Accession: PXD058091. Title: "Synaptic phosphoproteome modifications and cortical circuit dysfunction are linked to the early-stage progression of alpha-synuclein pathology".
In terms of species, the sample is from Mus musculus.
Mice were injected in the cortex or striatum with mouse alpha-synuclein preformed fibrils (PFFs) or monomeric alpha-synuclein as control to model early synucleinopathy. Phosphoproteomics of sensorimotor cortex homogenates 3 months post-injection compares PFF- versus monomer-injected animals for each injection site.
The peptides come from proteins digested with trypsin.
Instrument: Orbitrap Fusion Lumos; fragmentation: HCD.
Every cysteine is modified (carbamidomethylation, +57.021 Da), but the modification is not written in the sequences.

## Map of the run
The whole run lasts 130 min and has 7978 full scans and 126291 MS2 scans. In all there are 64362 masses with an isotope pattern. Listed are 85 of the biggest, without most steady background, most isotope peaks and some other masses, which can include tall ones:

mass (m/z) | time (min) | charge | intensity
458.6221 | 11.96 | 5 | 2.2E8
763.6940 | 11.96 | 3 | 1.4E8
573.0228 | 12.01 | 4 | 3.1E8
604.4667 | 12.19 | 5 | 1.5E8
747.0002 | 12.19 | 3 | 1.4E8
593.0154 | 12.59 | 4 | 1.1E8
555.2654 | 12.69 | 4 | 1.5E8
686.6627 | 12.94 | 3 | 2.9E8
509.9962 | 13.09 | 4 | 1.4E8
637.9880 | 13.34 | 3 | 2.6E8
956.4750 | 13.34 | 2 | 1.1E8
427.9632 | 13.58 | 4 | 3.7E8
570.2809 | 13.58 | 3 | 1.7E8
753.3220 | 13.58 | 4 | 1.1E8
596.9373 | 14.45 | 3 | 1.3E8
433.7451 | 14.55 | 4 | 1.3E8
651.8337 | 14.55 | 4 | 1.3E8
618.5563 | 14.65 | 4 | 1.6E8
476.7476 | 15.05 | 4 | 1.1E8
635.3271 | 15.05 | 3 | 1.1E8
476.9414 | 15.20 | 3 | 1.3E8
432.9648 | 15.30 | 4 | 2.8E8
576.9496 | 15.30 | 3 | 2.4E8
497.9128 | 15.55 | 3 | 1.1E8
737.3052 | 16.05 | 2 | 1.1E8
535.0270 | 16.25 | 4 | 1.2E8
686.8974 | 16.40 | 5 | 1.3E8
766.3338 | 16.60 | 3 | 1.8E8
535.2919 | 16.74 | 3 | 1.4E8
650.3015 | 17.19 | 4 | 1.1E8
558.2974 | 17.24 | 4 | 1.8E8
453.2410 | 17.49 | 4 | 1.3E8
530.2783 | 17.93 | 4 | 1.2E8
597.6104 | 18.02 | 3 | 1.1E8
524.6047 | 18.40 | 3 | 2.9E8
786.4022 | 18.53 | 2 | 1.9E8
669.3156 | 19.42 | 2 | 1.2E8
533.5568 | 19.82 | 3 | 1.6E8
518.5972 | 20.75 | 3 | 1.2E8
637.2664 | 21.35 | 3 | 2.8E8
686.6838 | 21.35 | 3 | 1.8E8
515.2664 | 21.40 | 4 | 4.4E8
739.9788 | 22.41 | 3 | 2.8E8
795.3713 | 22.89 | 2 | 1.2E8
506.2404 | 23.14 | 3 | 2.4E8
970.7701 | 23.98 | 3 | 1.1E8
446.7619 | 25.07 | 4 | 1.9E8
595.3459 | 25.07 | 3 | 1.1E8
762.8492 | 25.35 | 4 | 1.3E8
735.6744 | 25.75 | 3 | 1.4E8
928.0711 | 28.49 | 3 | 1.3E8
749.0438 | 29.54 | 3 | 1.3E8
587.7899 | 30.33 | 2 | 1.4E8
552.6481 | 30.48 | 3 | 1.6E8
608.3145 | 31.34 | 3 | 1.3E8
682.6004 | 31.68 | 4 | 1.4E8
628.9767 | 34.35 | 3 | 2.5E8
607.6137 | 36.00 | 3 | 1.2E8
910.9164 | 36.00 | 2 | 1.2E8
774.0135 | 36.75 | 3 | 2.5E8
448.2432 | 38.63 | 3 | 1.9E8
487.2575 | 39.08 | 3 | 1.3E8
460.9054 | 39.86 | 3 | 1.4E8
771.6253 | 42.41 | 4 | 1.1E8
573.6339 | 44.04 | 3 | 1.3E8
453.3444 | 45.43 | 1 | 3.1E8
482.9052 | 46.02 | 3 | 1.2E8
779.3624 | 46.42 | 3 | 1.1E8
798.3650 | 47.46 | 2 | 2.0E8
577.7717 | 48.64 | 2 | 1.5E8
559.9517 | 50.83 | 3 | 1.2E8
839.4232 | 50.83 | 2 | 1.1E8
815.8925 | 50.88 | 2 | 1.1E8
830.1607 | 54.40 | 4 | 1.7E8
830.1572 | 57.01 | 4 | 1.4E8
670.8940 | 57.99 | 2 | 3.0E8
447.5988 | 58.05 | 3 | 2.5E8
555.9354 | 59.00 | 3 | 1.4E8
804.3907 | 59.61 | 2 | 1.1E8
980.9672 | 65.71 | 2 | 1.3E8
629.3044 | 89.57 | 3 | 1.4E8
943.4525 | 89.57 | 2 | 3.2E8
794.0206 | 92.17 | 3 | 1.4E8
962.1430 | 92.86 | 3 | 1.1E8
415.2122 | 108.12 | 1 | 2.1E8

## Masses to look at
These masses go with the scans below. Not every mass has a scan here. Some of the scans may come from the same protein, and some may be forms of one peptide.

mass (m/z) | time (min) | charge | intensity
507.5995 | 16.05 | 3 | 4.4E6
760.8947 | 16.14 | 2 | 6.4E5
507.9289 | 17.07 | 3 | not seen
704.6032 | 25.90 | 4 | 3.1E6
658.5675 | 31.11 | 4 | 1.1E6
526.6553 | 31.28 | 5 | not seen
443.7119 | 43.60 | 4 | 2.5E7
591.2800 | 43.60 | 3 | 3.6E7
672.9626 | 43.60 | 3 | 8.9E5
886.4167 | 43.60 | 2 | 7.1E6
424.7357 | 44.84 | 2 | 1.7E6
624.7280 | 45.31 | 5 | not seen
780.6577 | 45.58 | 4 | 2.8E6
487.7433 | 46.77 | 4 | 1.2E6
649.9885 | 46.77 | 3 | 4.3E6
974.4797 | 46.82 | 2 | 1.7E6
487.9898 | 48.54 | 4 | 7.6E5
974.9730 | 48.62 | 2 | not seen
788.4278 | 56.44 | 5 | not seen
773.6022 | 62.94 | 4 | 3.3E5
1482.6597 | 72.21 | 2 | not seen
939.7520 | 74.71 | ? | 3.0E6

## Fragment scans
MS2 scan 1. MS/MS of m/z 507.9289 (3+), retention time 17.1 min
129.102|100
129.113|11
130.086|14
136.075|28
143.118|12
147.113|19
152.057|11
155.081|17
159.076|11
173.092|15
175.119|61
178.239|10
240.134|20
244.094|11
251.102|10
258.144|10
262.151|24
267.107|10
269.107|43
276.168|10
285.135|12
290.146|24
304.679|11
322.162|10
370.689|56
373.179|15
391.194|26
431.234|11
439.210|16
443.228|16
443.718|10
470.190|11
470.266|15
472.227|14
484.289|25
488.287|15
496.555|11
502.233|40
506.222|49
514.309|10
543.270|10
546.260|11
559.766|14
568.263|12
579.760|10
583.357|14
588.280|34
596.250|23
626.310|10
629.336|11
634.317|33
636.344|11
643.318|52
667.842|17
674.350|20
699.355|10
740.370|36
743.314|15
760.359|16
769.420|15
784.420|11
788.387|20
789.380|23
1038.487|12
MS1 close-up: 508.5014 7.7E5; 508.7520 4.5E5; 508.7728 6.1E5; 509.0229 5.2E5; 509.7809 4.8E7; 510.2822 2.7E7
Shortlist: {"HKEAIGPDGEVVN(+0.98)R": 0.85, "something unlisted": 0.15}
Protein: Caskin-1 (Caskin1, Q6P9K8)
Annotated peaks:
- y1, 175.119
- y2, 290.146
- y7, 789.380
- y6, 674.350
- y4, 488.287
- y9++, 472.227
- b6, 636.344
- R immonium, 129.113
- y8++, 443.718

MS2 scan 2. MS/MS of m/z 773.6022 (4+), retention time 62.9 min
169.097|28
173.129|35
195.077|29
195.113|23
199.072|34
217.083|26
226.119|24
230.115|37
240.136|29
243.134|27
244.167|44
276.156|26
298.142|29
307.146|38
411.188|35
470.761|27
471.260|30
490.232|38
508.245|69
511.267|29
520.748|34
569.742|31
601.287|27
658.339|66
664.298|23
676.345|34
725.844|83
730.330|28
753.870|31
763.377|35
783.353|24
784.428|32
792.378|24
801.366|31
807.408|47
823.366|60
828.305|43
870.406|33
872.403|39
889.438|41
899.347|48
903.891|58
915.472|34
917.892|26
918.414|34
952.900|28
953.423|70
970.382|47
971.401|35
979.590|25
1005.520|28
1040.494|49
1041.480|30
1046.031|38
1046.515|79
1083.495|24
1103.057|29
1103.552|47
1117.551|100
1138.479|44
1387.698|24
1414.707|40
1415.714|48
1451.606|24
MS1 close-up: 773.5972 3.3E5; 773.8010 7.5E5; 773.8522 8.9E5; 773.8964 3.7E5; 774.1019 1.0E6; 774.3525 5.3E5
Shortlist: {"KTPQSLEMMAIESPPPSEPAAAECQS(+79.97)PK": 0.90}
Protein: Caskin-1 (Caskin1, Q6P9K8)
Annotated peaks:
- b10, 1117.551
- y14-H3PO4++, 725.844
- b9, 1046.515
- internal PPPSE, 508.245
- y15++, 823.366
- y10-H3PO4, 1040.494
- y7, 899.347
- y8, 970.382
- y10, 1138.479
- y2, 244.167
- y6, 828.305
- y8-H3PO4, 872.403
- b14-H2O++, 763.377
- b8, 915.472
- y10-H3PO4++, 520.748
- b7, 784.428
- y10++, 569.742
- y7-H3PO4, 801.366
- internal EPA, 298.142
- internal PAA, 240.136
- y6-H3PO4, 730.330
- y5-H3PO4, 601.287
- y13, 1451.606

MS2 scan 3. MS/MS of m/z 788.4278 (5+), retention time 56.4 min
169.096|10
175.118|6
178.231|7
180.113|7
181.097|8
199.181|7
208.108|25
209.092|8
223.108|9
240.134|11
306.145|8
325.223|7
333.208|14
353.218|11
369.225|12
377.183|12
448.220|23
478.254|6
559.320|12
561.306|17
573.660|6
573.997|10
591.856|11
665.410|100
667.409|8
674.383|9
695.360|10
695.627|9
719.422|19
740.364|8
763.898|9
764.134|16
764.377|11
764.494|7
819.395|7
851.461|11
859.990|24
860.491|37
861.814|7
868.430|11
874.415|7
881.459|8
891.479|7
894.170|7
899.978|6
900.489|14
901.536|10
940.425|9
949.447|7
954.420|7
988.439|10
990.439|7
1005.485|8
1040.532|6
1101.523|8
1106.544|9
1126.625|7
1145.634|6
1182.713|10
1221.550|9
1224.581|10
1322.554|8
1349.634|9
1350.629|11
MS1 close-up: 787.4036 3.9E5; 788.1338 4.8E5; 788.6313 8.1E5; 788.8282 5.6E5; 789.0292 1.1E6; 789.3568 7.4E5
Shortlist: {"QPPAALIKPASS(+79.97)PPSQSASPVKPPSPGTPALHVPAKPPR": 0.25, "QPPAALIKPASSPPSQSAS(+79.97)PVKPPSPGTPALHVPAKPPR": 0.15, "QPPAALIKPAS(+79.97)SPPSQSASPVKPPSPGTPALHVPAKPPR": 0.05, "something unlisted": 0.55}
Protein: Caskin-1 (Caskin1, Q6P9K8), if the peptide is right
Annotated peaks for the leading candidate:
- y6, 665.410
- y17++ M+1, 860.491
- b2-H2O, 208.108
- y17++, 859.990
- b5-NH3, 448.220
- y14++, 719.422
- b6-NH3, 561.306
- y6++, 333.208
- b4-NH3, 377.183
- y3, 369.225
- y17-NH3++, 851.461
- internal PAA, 240.134
- internal PAAL, 353.218
- y11++, 591.856
- b12-NH3, 1224.581
- y17+++ M+1, 573.997
- y11, 1182.713
- y8, 901.536
- internal PA, 169.096
- b7-NH3, 674.383
- b3-NH3, 306.145
- b2-NH3, 209.092
- internal PVK, 325.223
- y31+++, 1040.532
- y1, 175.118
- y17+++, 573.660

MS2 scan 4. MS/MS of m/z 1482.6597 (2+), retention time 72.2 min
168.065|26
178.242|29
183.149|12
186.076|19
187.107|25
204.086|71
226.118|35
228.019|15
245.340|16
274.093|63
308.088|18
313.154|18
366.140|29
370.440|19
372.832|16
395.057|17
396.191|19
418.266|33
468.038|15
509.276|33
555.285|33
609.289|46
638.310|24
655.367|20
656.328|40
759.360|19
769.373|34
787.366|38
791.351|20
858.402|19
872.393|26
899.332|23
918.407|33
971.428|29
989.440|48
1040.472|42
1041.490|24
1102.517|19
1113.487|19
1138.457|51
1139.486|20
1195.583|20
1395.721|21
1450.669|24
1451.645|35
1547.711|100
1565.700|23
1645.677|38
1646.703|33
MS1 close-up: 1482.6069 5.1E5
Shortlist: {"TPQSLEMMAIESPPPSEPAAAECQS(+79.97)PK with an M+1 precursor": 0.90}
Protein: Caskin-1 (Caskin1, Q6P9K8)
Annotated peaks:
- y15-H3PO4, 1547.711
- y10, 1138.457
- b9, 989.440
- y10-H3PO4, 1040.472
- b6, 656.328
- y15, 1645.677
- b7, 787.366
- internal PQ, 226.118
- b8, 918.407
- b5-H2O, 509.276
- b9-H2O, 971.428
- y8-H3PO4, 872.393
- y14-H3PO4, 1450.669
- b6-H2O, 638.310
- y7, 899.332
- b10, 1102.517
- b4-H2O, 396.191

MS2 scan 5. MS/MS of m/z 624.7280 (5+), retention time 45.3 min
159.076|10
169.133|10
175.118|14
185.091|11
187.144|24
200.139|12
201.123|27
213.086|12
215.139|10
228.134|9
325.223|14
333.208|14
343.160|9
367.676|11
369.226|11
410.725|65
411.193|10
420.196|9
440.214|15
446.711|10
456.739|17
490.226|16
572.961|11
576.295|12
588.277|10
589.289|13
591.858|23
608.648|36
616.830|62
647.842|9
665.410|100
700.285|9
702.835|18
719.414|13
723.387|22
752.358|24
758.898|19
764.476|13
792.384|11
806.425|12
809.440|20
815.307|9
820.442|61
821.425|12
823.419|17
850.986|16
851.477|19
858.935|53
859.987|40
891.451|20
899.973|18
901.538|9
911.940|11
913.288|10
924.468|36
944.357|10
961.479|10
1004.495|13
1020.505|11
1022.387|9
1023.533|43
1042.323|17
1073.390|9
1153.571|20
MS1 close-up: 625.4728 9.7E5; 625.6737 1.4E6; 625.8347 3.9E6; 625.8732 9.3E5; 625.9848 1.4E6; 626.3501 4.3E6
Shortlist: {"PASSPPSQS(+79.97)ASPVKPPSPGTPALHVPAKPPR": 0.35, "PASSPPSQSAS(+79.97)PVKPPSPGTPALHVPAKPPR": 0.35, "PASSPPS(+79.97)QSASPVKPPSPGTPALHVPAKPPR": 0.15, "something unlisted": 0.15}
Protein: Caskin-1 (Caskin1, Q6P9K8)
Annotated peaks for the leading candidate:
- y6, 665.410
- y17++, 859.987
- b8, 752.358
- y11++, 591.858
- y17-NH3++, 851.477
- y17-H2O++, 850.986
- b5, 440.214
- internal PVK, 325.223
- y1, 175.118
- y6++, 333.208
- y14++, 719.414
- y7, 764.476
- y3, 369.226
- y8, 901.538
- a3, 228.134
- b4, 343.160

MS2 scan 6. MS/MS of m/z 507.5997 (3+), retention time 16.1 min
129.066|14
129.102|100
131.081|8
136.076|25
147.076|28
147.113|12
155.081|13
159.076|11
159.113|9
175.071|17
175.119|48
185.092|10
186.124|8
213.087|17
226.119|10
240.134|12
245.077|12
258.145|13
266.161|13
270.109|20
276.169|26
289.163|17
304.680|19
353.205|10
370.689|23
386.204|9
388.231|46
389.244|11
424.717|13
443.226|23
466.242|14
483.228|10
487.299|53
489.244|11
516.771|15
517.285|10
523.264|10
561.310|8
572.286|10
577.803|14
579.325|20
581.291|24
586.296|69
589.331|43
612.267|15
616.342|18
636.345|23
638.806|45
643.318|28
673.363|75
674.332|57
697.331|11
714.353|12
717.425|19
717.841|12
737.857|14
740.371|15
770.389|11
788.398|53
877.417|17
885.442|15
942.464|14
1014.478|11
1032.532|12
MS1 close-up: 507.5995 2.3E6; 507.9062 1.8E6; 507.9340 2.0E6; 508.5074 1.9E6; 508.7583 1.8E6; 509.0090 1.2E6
Against scan 1, the neutral mass is about 0.99 Da lighter. Shared peaks include scan 1's b6 and y1. Moved by the same mass, divided by the ion's charge: scan 1's y2 to 289.163, y4 to 487.299, y6 to 673.363, y7 to 788.398, y8++ to 443.226.
Shortlist: {"HKEAIGPDGEVVNR": 0.99}
Protein: Caskin-1 (Caskin1, Q6P9K8)
Annotated peaks:
- y6, 673.363
- y7, 788.398
- y4, 487.299
- y1, 175.119
- y3, 388.231
- y8++, 443.226
- b6, 636.345
- b5, 579.325
- internal GPD, 270.109
- y5, 616.342
- y2, 289.163
- y8, 885.442
- b4, 466.242
- y9, 942.464
- b2, 266.161
- b8++, 424.717
- b5-H2O, 561.310

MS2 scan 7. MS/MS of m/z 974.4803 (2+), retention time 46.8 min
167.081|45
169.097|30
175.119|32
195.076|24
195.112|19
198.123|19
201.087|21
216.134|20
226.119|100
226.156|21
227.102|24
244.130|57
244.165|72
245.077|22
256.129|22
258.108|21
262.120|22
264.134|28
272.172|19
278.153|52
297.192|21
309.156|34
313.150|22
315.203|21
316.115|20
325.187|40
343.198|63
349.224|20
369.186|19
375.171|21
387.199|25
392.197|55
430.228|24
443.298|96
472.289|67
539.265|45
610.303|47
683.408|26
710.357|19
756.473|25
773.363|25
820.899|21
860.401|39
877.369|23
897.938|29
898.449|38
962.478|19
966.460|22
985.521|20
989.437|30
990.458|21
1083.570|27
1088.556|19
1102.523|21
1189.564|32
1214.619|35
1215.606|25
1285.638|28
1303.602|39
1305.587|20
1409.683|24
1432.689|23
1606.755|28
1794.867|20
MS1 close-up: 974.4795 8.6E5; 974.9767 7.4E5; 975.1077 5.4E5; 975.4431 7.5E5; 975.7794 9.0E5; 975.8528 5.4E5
Shortlist: {"DKVSSKNSLESYAFNMK": 0.99}
Protein: Heat shock cognate 71 kDa protein (Hspa8, P63017)
Annotated peaks:
- b2-H2O, 226.119
- b3, 343.198
- b2, 244.130
- y3, 392.197
- y2, 278.153
- y5, 610.303
- y4, 539.265
- b3-H2O, 325.187
- y7, 860.401
- y11, 1303.602
- y10, 1189.564
- y8, 989.437
- y6, 773.363
- b13, 1409.683
- b4, 430.228
- b2-NH3, 227.102
- y3-NH3, 375.171
- a3, 315.203
- y9, 1102.523
- a2, 216.134
- b10, 1088.556

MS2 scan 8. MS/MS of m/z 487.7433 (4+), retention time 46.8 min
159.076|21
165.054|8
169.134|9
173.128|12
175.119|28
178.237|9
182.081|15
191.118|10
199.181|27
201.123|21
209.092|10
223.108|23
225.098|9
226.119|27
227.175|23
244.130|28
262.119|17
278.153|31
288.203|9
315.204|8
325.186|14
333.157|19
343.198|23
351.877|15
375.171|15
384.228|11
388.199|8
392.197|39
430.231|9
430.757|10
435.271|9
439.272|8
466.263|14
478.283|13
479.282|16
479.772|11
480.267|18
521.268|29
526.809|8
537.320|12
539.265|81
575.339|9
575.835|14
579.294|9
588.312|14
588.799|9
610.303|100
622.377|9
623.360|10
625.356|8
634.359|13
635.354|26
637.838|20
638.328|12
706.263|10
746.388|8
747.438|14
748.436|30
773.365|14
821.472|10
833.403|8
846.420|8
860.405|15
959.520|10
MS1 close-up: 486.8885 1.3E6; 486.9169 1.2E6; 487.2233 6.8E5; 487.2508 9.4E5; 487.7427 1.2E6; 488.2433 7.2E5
The same neutral mass as scan 7, at another charge and at about the same time. Shared peaks include scan 7's b3, b4, y2, y3, y4, y5, y6 and y7.
Shortlist: {"DKVSSKNSLESYAFNMK": 0.99}
Protein: Heat shock cognate 71 kDa protein (Hspa8, P63017)
Annotated peaks:
- y5, 610.303
- y4, 539.265
- y3, 392.197
- y2, 278.153
- b2, 244.130
- b2-H2O, 226.119
- b3, 343.198
- internal SL, 201.123
- internal AFN, 333.157
- b9++, 480.267
- internal FN, 262.119
- y3-NH3, 375.171
- y7, 860.405
- y6, 773.365
- b3-H2O, 325.186
- internal SL-CO, 173.128
- b9, 959.520
- b4, 430.231
- b11-H2O++, 579.294
- a3, 315.204

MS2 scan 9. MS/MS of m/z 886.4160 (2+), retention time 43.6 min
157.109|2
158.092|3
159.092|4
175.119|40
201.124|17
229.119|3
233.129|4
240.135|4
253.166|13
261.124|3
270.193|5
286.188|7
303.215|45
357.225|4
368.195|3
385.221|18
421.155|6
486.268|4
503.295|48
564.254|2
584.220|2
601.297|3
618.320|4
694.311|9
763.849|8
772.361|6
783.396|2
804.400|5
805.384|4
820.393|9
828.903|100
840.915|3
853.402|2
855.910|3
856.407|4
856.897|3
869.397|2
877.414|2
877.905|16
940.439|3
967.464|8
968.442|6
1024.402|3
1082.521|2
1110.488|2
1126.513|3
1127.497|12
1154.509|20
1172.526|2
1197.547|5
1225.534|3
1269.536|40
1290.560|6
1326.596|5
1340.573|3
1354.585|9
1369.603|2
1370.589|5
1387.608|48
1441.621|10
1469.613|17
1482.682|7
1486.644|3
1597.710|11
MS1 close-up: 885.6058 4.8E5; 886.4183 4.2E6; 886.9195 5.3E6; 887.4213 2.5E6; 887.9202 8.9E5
Shortlist: {"DIRPYCYWDAEKR": 0.99}
Protein: Aspartate aminotransferase, cytoplasmic (Got1, P05201)
Annotated peaks:
- y12++, 828.903
- y10, 1387.608
- y4, 503.295
- y2, 303.215
- b9, 1269.536
- y1, 175.119
- b8, 1154.509
- b3, 385.221
- b11, 1469.613
- a2, 201.124
- precursor-NH3++, 877.905
- y8, 1127.497
- b12, 1597.710
- a11, 1441.621
- y10++, 694.311
- y12-NH3++, 820.393
- y11-NH3++, 763.849
- y7, 967.464
- y2-NH3, 286.188
- b7, 968.442
- y11++, 772.361
- y9, 1290.560
- internal PYC, 421.155
- internal IR, 270.193
- y6, 804.400
- y10-NH3, 1370.589
- y4-NH3, 486.268
- internal PY-CO, 233.129
- a3, 357.225
- W immonium, 159.092
- y5, 618.320
- b10, 1340.573
- b2, 229.119
- a7, 940.439
- a8, 1126.513
- b3-NH3, 368.195
- y1-NH3, 158.092
- internal PY, 261.124
- y5-NH3, 601.297
- precursor-H2O++, 877.414
- y10-H2O, 1369.603
- internal PYCY, 584.220
- y8++, 564.254
- y1-H2O, 157.109

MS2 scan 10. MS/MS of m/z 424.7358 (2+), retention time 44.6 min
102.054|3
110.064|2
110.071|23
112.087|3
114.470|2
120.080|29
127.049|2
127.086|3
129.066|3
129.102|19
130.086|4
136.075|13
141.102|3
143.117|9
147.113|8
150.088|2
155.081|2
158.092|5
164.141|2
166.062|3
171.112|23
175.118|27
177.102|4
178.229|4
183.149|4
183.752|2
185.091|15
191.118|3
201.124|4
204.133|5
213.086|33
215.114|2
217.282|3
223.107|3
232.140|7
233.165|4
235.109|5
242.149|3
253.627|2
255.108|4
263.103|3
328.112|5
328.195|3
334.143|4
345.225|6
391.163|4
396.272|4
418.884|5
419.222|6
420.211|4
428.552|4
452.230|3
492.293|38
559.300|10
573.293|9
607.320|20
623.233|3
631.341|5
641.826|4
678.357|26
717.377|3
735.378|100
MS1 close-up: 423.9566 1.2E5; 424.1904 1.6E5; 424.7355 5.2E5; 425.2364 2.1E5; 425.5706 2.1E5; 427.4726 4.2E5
Shortlist: {"IGADFLGR": 0.99}
Protein: Aspartate aminotransferase, cytoplasmic (Got1, P05201)
Annotated peaks:
- y7, 735.378
- y4, 492.293
- F immonium, 120.080
- y1, 175.118
- y6, 678.357
- b2, 171.112
- y5, 607.320
- a2, 143.117
- y2, 232.140
- y3, 345.225
- internal DF-CO, 235.109
- y1-NH3, 158.092
- internal GADF, 391.163
- internal ADF, 334.143
- internal DF, 263.103
- y3-NH3, 328.195
- internal GA, 129.066
- b3, 242.149
- R-NH3 immonium, 112.087
- y2-NH3, 215.114

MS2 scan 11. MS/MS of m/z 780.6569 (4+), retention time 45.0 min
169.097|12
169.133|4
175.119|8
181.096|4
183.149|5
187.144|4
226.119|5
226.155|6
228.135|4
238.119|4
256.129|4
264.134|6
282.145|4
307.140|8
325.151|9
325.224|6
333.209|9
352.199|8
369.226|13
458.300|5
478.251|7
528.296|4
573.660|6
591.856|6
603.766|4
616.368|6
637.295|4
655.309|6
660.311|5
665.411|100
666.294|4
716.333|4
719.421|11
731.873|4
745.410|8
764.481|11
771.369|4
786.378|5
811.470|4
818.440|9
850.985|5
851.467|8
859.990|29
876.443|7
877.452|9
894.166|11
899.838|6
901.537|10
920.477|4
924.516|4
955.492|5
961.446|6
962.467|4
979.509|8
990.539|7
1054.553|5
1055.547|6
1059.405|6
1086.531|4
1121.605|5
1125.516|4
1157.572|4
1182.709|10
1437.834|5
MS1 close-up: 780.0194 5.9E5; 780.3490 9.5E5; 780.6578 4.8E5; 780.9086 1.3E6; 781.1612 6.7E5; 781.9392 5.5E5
Shortlist: {"PASS(+79.97)PPSQSASPVKPPSPGTPALHVPAKPPR": 0.55, "PASSPPSQSAS(+79.97)PVKPPSPGTPALHVPAKPPR": 0.15, "PASSPPSQS(+79.97)ASPVKPPSPGTPALHVPAKPPR": 0.10, "PASSPPS(+79.97)QSASPVKPPSPGTPALHVPAKPPR": 0.05}
Protein: Caskin-1 (Caskin1, Q6P9K8)
Annotated peaks for the leading candidate:
- y6, 665.411
- y17++, 859.990
- y3, 369.226
- b2, 169.097
- y7, 764.481
- y14++, 719.421
- y8, 901.537
- y11, 1182.709
- y6++, 333.209
- b4-H3PO4, 325.151
- y1, 175.119
- y17-NH3++, 851.467
- y3-NH3, 352.199
- y27+++, 899.838
- y11++, 591.856
- internal PPS-H2O, 264.134
- internal PVK, 325.224
- internal KP, 226.155
- y18+++, 616.368
- y17+++, 573.660
- b11-H2O, 1059.405
- y17-H2O++, 850.985
- y14, 1437.834
- y28+++, 955.492
- b3, 256.129
- y16++, 811.470
- b3-H2O, 238.119
- a3, 228.135
- internal PPS, 282.145
- b20-H3PO4++, 920.477

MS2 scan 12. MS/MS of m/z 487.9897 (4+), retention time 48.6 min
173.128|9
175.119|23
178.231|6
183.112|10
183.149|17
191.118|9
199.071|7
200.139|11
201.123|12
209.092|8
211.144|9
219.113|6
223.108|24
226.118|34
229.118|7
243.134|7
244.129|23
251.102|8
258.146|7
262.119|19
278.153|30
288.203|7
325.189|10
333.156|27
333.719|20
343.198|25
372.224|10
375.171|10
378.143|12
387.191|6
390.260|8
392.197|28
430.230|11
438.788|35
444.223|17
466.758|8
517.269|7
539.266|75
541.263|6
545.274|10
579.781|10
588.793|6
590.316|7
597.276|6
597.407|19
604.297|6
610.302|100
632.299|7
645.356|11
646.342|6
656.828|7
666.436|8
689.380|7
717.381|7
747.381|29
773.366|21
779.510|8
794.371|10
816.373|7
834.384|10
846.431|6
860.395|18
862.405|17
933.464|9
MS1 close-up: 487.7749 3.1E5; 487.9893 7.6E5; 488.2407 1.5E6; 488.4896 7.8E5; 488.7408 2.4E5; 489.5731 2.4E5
Relative to scan 7, the neutral mass is about 0.98 Da heavier. The peaks in common include that scan's b3, b4, y2, y3, y4, y5, y6 and y7.
Shortlist: {"DKVSSKN(+0.98)SLESYAFNMK": 0.70, "something unlisted": 0.30}
Protein: Heat shock cognate 71 kDa protein (Hspa8, P63017), if the peptide is right
Annotated peaks:
- y5, 610.302
- y4, 539.266
- b2-H2O, 226.118
- y2, 278.153
- y3, 392.197
- internal AFN, 333.156
- b3, 343.198
- internal SY-CO, 223.108
- b2, 244.129
- y6, 773.366
- internal FN, 262.119
- y7, 860.395
- internal SL, 201.123
- b4, 430.230
- b6, 645.356
- internal SL-H2O, 183.112
- b11-H2O++, 579.781
- b10++, 545.274
- b3-H2O, 325.189
- y3-NH3, 375.171
- internal SL-CO, 173.128
- internal AF-CO, 191.118
- internal SY, 251.102
- internal LE, 243.134
- internal AF, 219.113
- b11++, 588.793
- y6++, 387.191

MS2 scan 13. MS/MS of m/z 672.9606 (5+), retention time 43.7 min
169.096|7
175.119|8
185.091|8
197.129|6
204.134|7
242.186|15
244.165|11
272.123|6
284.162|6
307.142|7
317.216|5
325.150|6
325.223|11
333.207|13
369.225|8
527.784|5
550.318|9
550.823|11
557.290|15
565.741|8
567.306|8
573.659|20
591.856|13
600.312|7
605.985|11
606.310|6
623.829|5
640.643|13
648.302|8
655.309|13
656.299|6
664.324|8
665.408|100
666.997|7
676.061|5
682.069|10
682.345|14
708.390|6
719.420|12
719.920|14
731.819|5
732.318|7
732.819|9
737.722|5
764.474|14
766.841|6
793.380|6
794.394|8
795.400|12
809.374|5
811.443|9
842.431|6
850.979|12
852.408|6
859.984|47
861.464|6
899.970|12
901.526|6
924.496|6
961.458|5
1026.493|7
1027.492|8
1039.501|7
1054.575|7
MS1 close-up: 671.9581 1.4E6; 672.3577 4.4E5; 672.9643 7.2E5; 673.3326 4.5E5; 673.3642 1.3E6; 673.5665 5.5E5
Shortlist: {"IKPASS(+79.97)PPSQSASPVKPPSPGTPALHVPAKPPR": 0.30, "IKPASSPPSQSAS(+79.97)PVKPPSPGTPALHVPAKPPR": 0.20, "IKPASSPPSQSASPVKPPS(+79.97)PGTPALHVPAKPPR": 0.15, "IKPAS(+79.97)SPPSQSASPVKPPSPGTPALHVPAKPPR": 0.10, "something unlisted": 0.25}
Protein: Caskin-1 (Caskin1, Q6P9K8), if the peptide is right
Annotated peaks for the leading candidate:
- y6, 665.408
- y17++, 859.984
- y17+++, 573.659
- b2, 242.186
- y7, 764.474
- y14++ M+1, 719.920
- y6++, 333.207
- y11++, 591.856
- y17-H2O++, 850.979
- y14++, 719.420
- internal PVK, 325.223
- y3, 369.225
- b12-H3PO4++, 567.306
- internal PS, 185.091
- y1, 175.119
- internal PA, 169.096
- internal SPV, 284.162
- y8, 901.526
- b4-NH3++, 197.129

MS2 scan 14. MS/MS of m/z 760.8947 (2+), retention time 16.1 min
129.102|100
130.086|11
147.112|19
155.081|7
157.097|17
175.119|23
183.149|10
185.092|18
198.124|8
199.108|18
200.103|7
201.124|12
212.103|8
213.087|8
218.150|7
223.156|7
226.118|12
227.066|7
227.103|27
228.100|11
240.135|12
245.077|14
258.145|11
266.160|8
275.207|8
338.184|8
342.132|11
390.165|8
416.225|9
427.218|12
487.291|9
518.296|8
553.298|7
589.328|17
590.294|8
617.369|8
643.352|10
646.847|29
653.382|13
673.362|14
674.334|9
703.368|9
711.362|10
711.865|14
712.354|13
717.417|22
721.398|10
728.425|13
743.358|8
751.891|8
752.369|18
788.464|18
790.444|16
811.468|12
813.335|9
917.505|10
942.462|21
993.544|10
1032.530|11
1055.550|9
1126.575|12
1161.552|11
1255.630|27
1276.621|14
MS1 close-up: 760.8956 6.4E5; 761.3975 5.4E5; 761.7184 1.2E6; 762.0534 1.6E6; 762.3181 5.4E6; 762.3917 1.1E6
Same neutral mass as scan 6, in a different charge state and at about the same time. Shared peaks include scan 6's b2, y1, y4, y6 and y9.
Shortlist: {"HKEAIGPDGEVVNR": 0.99}
Protein: Caskin-1 (Caskin1, Q6P9K8)
Annotated peaks:
- y12, 1255.630
- y1, 175.119
- y9, 942.462
- precursor-NH3++, 752.369
- y6, 673.362
- y11, 1126.575
- y10, 1055.550
- y4, 487.291
- precursor-H2O++, 751.891
- b2, 266.160

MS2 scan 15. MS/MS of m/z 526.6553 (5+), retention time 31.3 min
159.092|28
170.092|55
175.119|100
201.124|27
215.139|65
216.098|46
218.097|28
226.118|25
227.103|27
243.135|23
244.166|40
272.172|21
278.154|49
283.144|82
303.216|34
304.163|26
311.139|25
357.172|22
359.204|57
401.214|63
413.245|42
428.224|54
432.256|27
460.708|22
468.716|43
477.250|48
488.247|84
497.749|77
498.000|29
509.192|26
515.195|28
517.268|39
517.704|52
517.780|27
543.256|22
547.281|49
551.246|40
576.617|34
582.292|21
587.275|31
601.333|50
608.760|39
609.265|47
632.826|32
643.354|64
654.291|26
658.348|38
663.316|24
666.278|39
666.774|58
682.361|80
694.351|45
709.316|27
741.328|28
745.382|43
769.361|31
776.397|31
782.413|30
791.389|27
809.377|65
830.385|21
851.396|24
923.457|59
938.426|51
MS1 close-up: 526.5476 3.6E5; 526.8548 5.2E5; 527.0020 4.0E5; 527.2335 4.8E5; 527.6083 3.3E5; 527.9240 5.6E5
Shortlist: {"LEGMAFHHCHKDPVPQSGLSPER": 0.90}
Protein: Probable proton-coupled zinc antiporter SLC30A3 (Slc30a3, P97441)
Annotated peaks:
- y1, 175.119
- y4, 488.247
- a2, 215.139
- y3, 401.214
- y8-H2O++, 428.224
- y5, 601.333
- y7, 745.382
- y6, 658.348
- y2, 304.163
- b2, 243.135
- b14++, 830.385

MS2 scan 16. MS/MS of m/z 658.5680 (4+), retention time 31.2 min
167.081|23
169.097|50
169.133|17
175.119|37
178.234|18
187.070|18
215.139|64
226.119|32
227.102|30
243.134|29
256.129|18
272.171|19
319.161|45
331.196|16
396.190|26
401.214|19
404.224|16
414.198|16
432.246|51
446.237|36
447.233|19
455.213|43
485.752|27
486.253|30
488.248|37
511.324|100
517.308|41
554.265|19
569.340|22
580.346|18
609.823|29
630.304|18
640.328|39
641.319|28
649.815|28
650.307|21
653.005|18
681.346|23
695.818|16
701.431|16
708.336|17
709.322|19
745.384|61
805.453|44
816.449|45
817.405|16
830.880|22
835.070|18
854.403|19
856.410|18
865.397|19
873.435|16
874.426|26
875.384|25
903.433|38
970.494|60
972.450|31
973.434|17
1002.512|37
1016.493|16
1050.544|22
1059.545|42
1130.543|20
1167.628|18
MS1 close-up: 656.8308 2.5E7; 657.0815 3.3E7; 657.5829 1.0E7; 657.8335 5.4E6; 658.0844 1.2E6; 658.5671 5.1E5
Shortlist: {"LEGMAFHHCHKDPVPQSGLSPER with an M+2 precursor": 0.90}
Protein: Probable proton-coupled zinc antiporter SLC30A3 (Slc30a3, P97441)
Annotated peaks:
- a2, 215.139
- y7, 745.384
- y9, 970.494
- y4, 488.248
- y1, 175.119
- y9++ M+1, 486.253
- b2, 243.134
- y12++, 641.319
- y9++, 485.752
- y3, 401.214
- y8-NH3, 856.410
- y8, 873.435

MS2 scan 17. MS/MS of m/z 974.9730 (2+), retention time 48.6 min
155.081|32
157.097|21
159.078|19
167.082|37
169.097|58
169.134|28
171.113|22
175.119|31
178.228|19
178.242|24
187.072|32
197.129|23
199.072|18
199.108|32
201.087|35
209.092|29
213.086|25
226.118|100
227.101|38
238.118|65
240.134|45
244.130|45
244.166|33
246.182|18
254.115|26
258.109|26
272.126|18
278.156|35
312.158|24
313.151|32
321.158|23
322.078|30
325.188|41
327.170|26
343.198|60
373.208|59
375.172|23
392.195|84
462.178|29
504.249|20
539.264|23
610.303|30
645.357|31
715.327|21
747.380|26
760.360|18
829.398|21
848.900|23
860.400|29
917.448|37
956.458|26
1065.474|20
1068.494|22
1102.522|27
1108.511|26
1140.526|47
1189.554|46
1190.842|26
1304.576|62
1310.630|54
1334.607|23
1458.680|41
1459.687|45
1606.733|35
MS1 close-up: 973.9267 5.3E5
Compared with scan 7, this peptide measures about 0.99 Da heavier. Shared peaks include scan 7's b3, y2, y3, y4, y5, y7, y9 and y10. Moved by the same mass: that scan's y11 to 1304.576.
Shortlist: {"DKVSSKN(+0.98)SLESYAFNMK": 0.99}
Protein: Heat shock cognate 71 kDa protein (Hspa8, P63017)
Annotated peaks:
- b2-H2O, 226.118
- y3, 392.195
- y11, 1304.576
- b3, 343.198
- y10, 1189.554
- b2, 244.130
- b3-H2O, 325.188
- b2-NH3, 227.101
- y16++, 917.448
- y2, 278.156
- y14, 1606.733
- b6, 645.357
- y5, 610.303
- y7, 860.400
- y9, 1102.522
- y3-NH3, 375.172
- y4, 539.264
- b8-H2O, 829.398
- y13++, 760.360

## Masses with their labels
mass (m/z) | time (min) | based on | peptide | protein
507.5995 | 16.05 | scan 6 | HKEAIGPDGEVVNR | Caskin1
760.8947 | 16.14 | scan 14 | HKEAIGPDGEVVNR | Caskin1
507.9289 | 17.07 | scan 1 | HKEAIGPDGEVVN(+0.98)R | Caskin1
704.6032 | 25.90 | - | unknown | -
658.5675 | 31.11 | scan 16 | LEGMAFHHCHKDPVPQSGLSPER with an M+2 precursor | Slc30a3
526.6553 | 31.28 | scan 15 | LEGMAFHHCHKDPVPQSGLSPER | Slc30a3
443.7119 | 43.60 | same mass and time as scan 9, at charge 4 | DIRPYCYWDAEKR | Got1
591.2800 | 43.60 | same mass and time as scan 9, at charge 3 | DIRPYCYWDAEKR | Got1
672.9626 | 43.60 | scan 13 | IKPASS(+79.97)PPSQSASPVKPPSPGTPALHVPAKPPR (only a guess) | Caskin1, if the peptide is right
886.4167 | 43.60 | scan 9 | DIRPYCYWDAEKR | Got1
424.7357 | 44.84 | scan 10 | IGADFLGR | Got1
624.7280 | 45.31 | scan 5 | PASSPPSQS(+79.97)ASPVKPPSPGTPALHVPAKPPR (site uncertain) | Caskin1
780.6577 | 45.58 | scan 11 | PASS(+79.97)PPSQSASPVKPPSPGTPALHVPAKPPR (site uncertain) | Caskin1
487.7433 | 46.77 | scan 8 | DKVSSKNSLESYAFNMK | Hspa8
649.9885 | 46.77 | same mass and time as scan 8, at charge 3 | DKVSSKNSLESYAFNMK | Hspa8
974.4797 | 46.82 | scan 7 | DKVSSKNSLESYAFNMK | Hspa8
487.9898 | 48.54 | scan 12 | DKVSSKN(+0.98)SLESYAFNMK (uncertain) | Hspa8, if the peptide is right
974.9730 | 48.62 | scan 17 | DKVSSKN(+0.98)SLESYAFNMK | Hspa8
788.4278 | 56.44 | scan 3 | QPPAALIKPASS(+79.97)PPSQSASPVKPPSPGTPALHVPAKPPR (only a guess) | Caskin1, if the peptide is right
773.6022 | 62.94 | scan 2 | KTPQSLEMMAIESPPPSEPAAAECQS(+79.97)PK | Caskin1
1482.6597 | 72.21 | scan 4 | TPQSLEMMAIESPPPSEPAAAECQS(+79.97)PK with an M+1 precursor | Caskin1
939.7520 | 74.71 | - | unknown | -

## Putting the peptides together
- Scans 1, 2, 4, 5, 6, 11 and 14: 4 peptides of Caskin-1 (Caskin1, Q6P9K8). These scans cover residues 625-652, 1051-1064 and 1316-1346 of its 1431 residues. Scans 3 and 13 may belong here too.
- Scans 9 and 10: 2 peptides of Aspartate aminotransferase, cytoplasmic (Got1, P05201). These scans cover residues 115-122 and 155-167 of its 413 residues.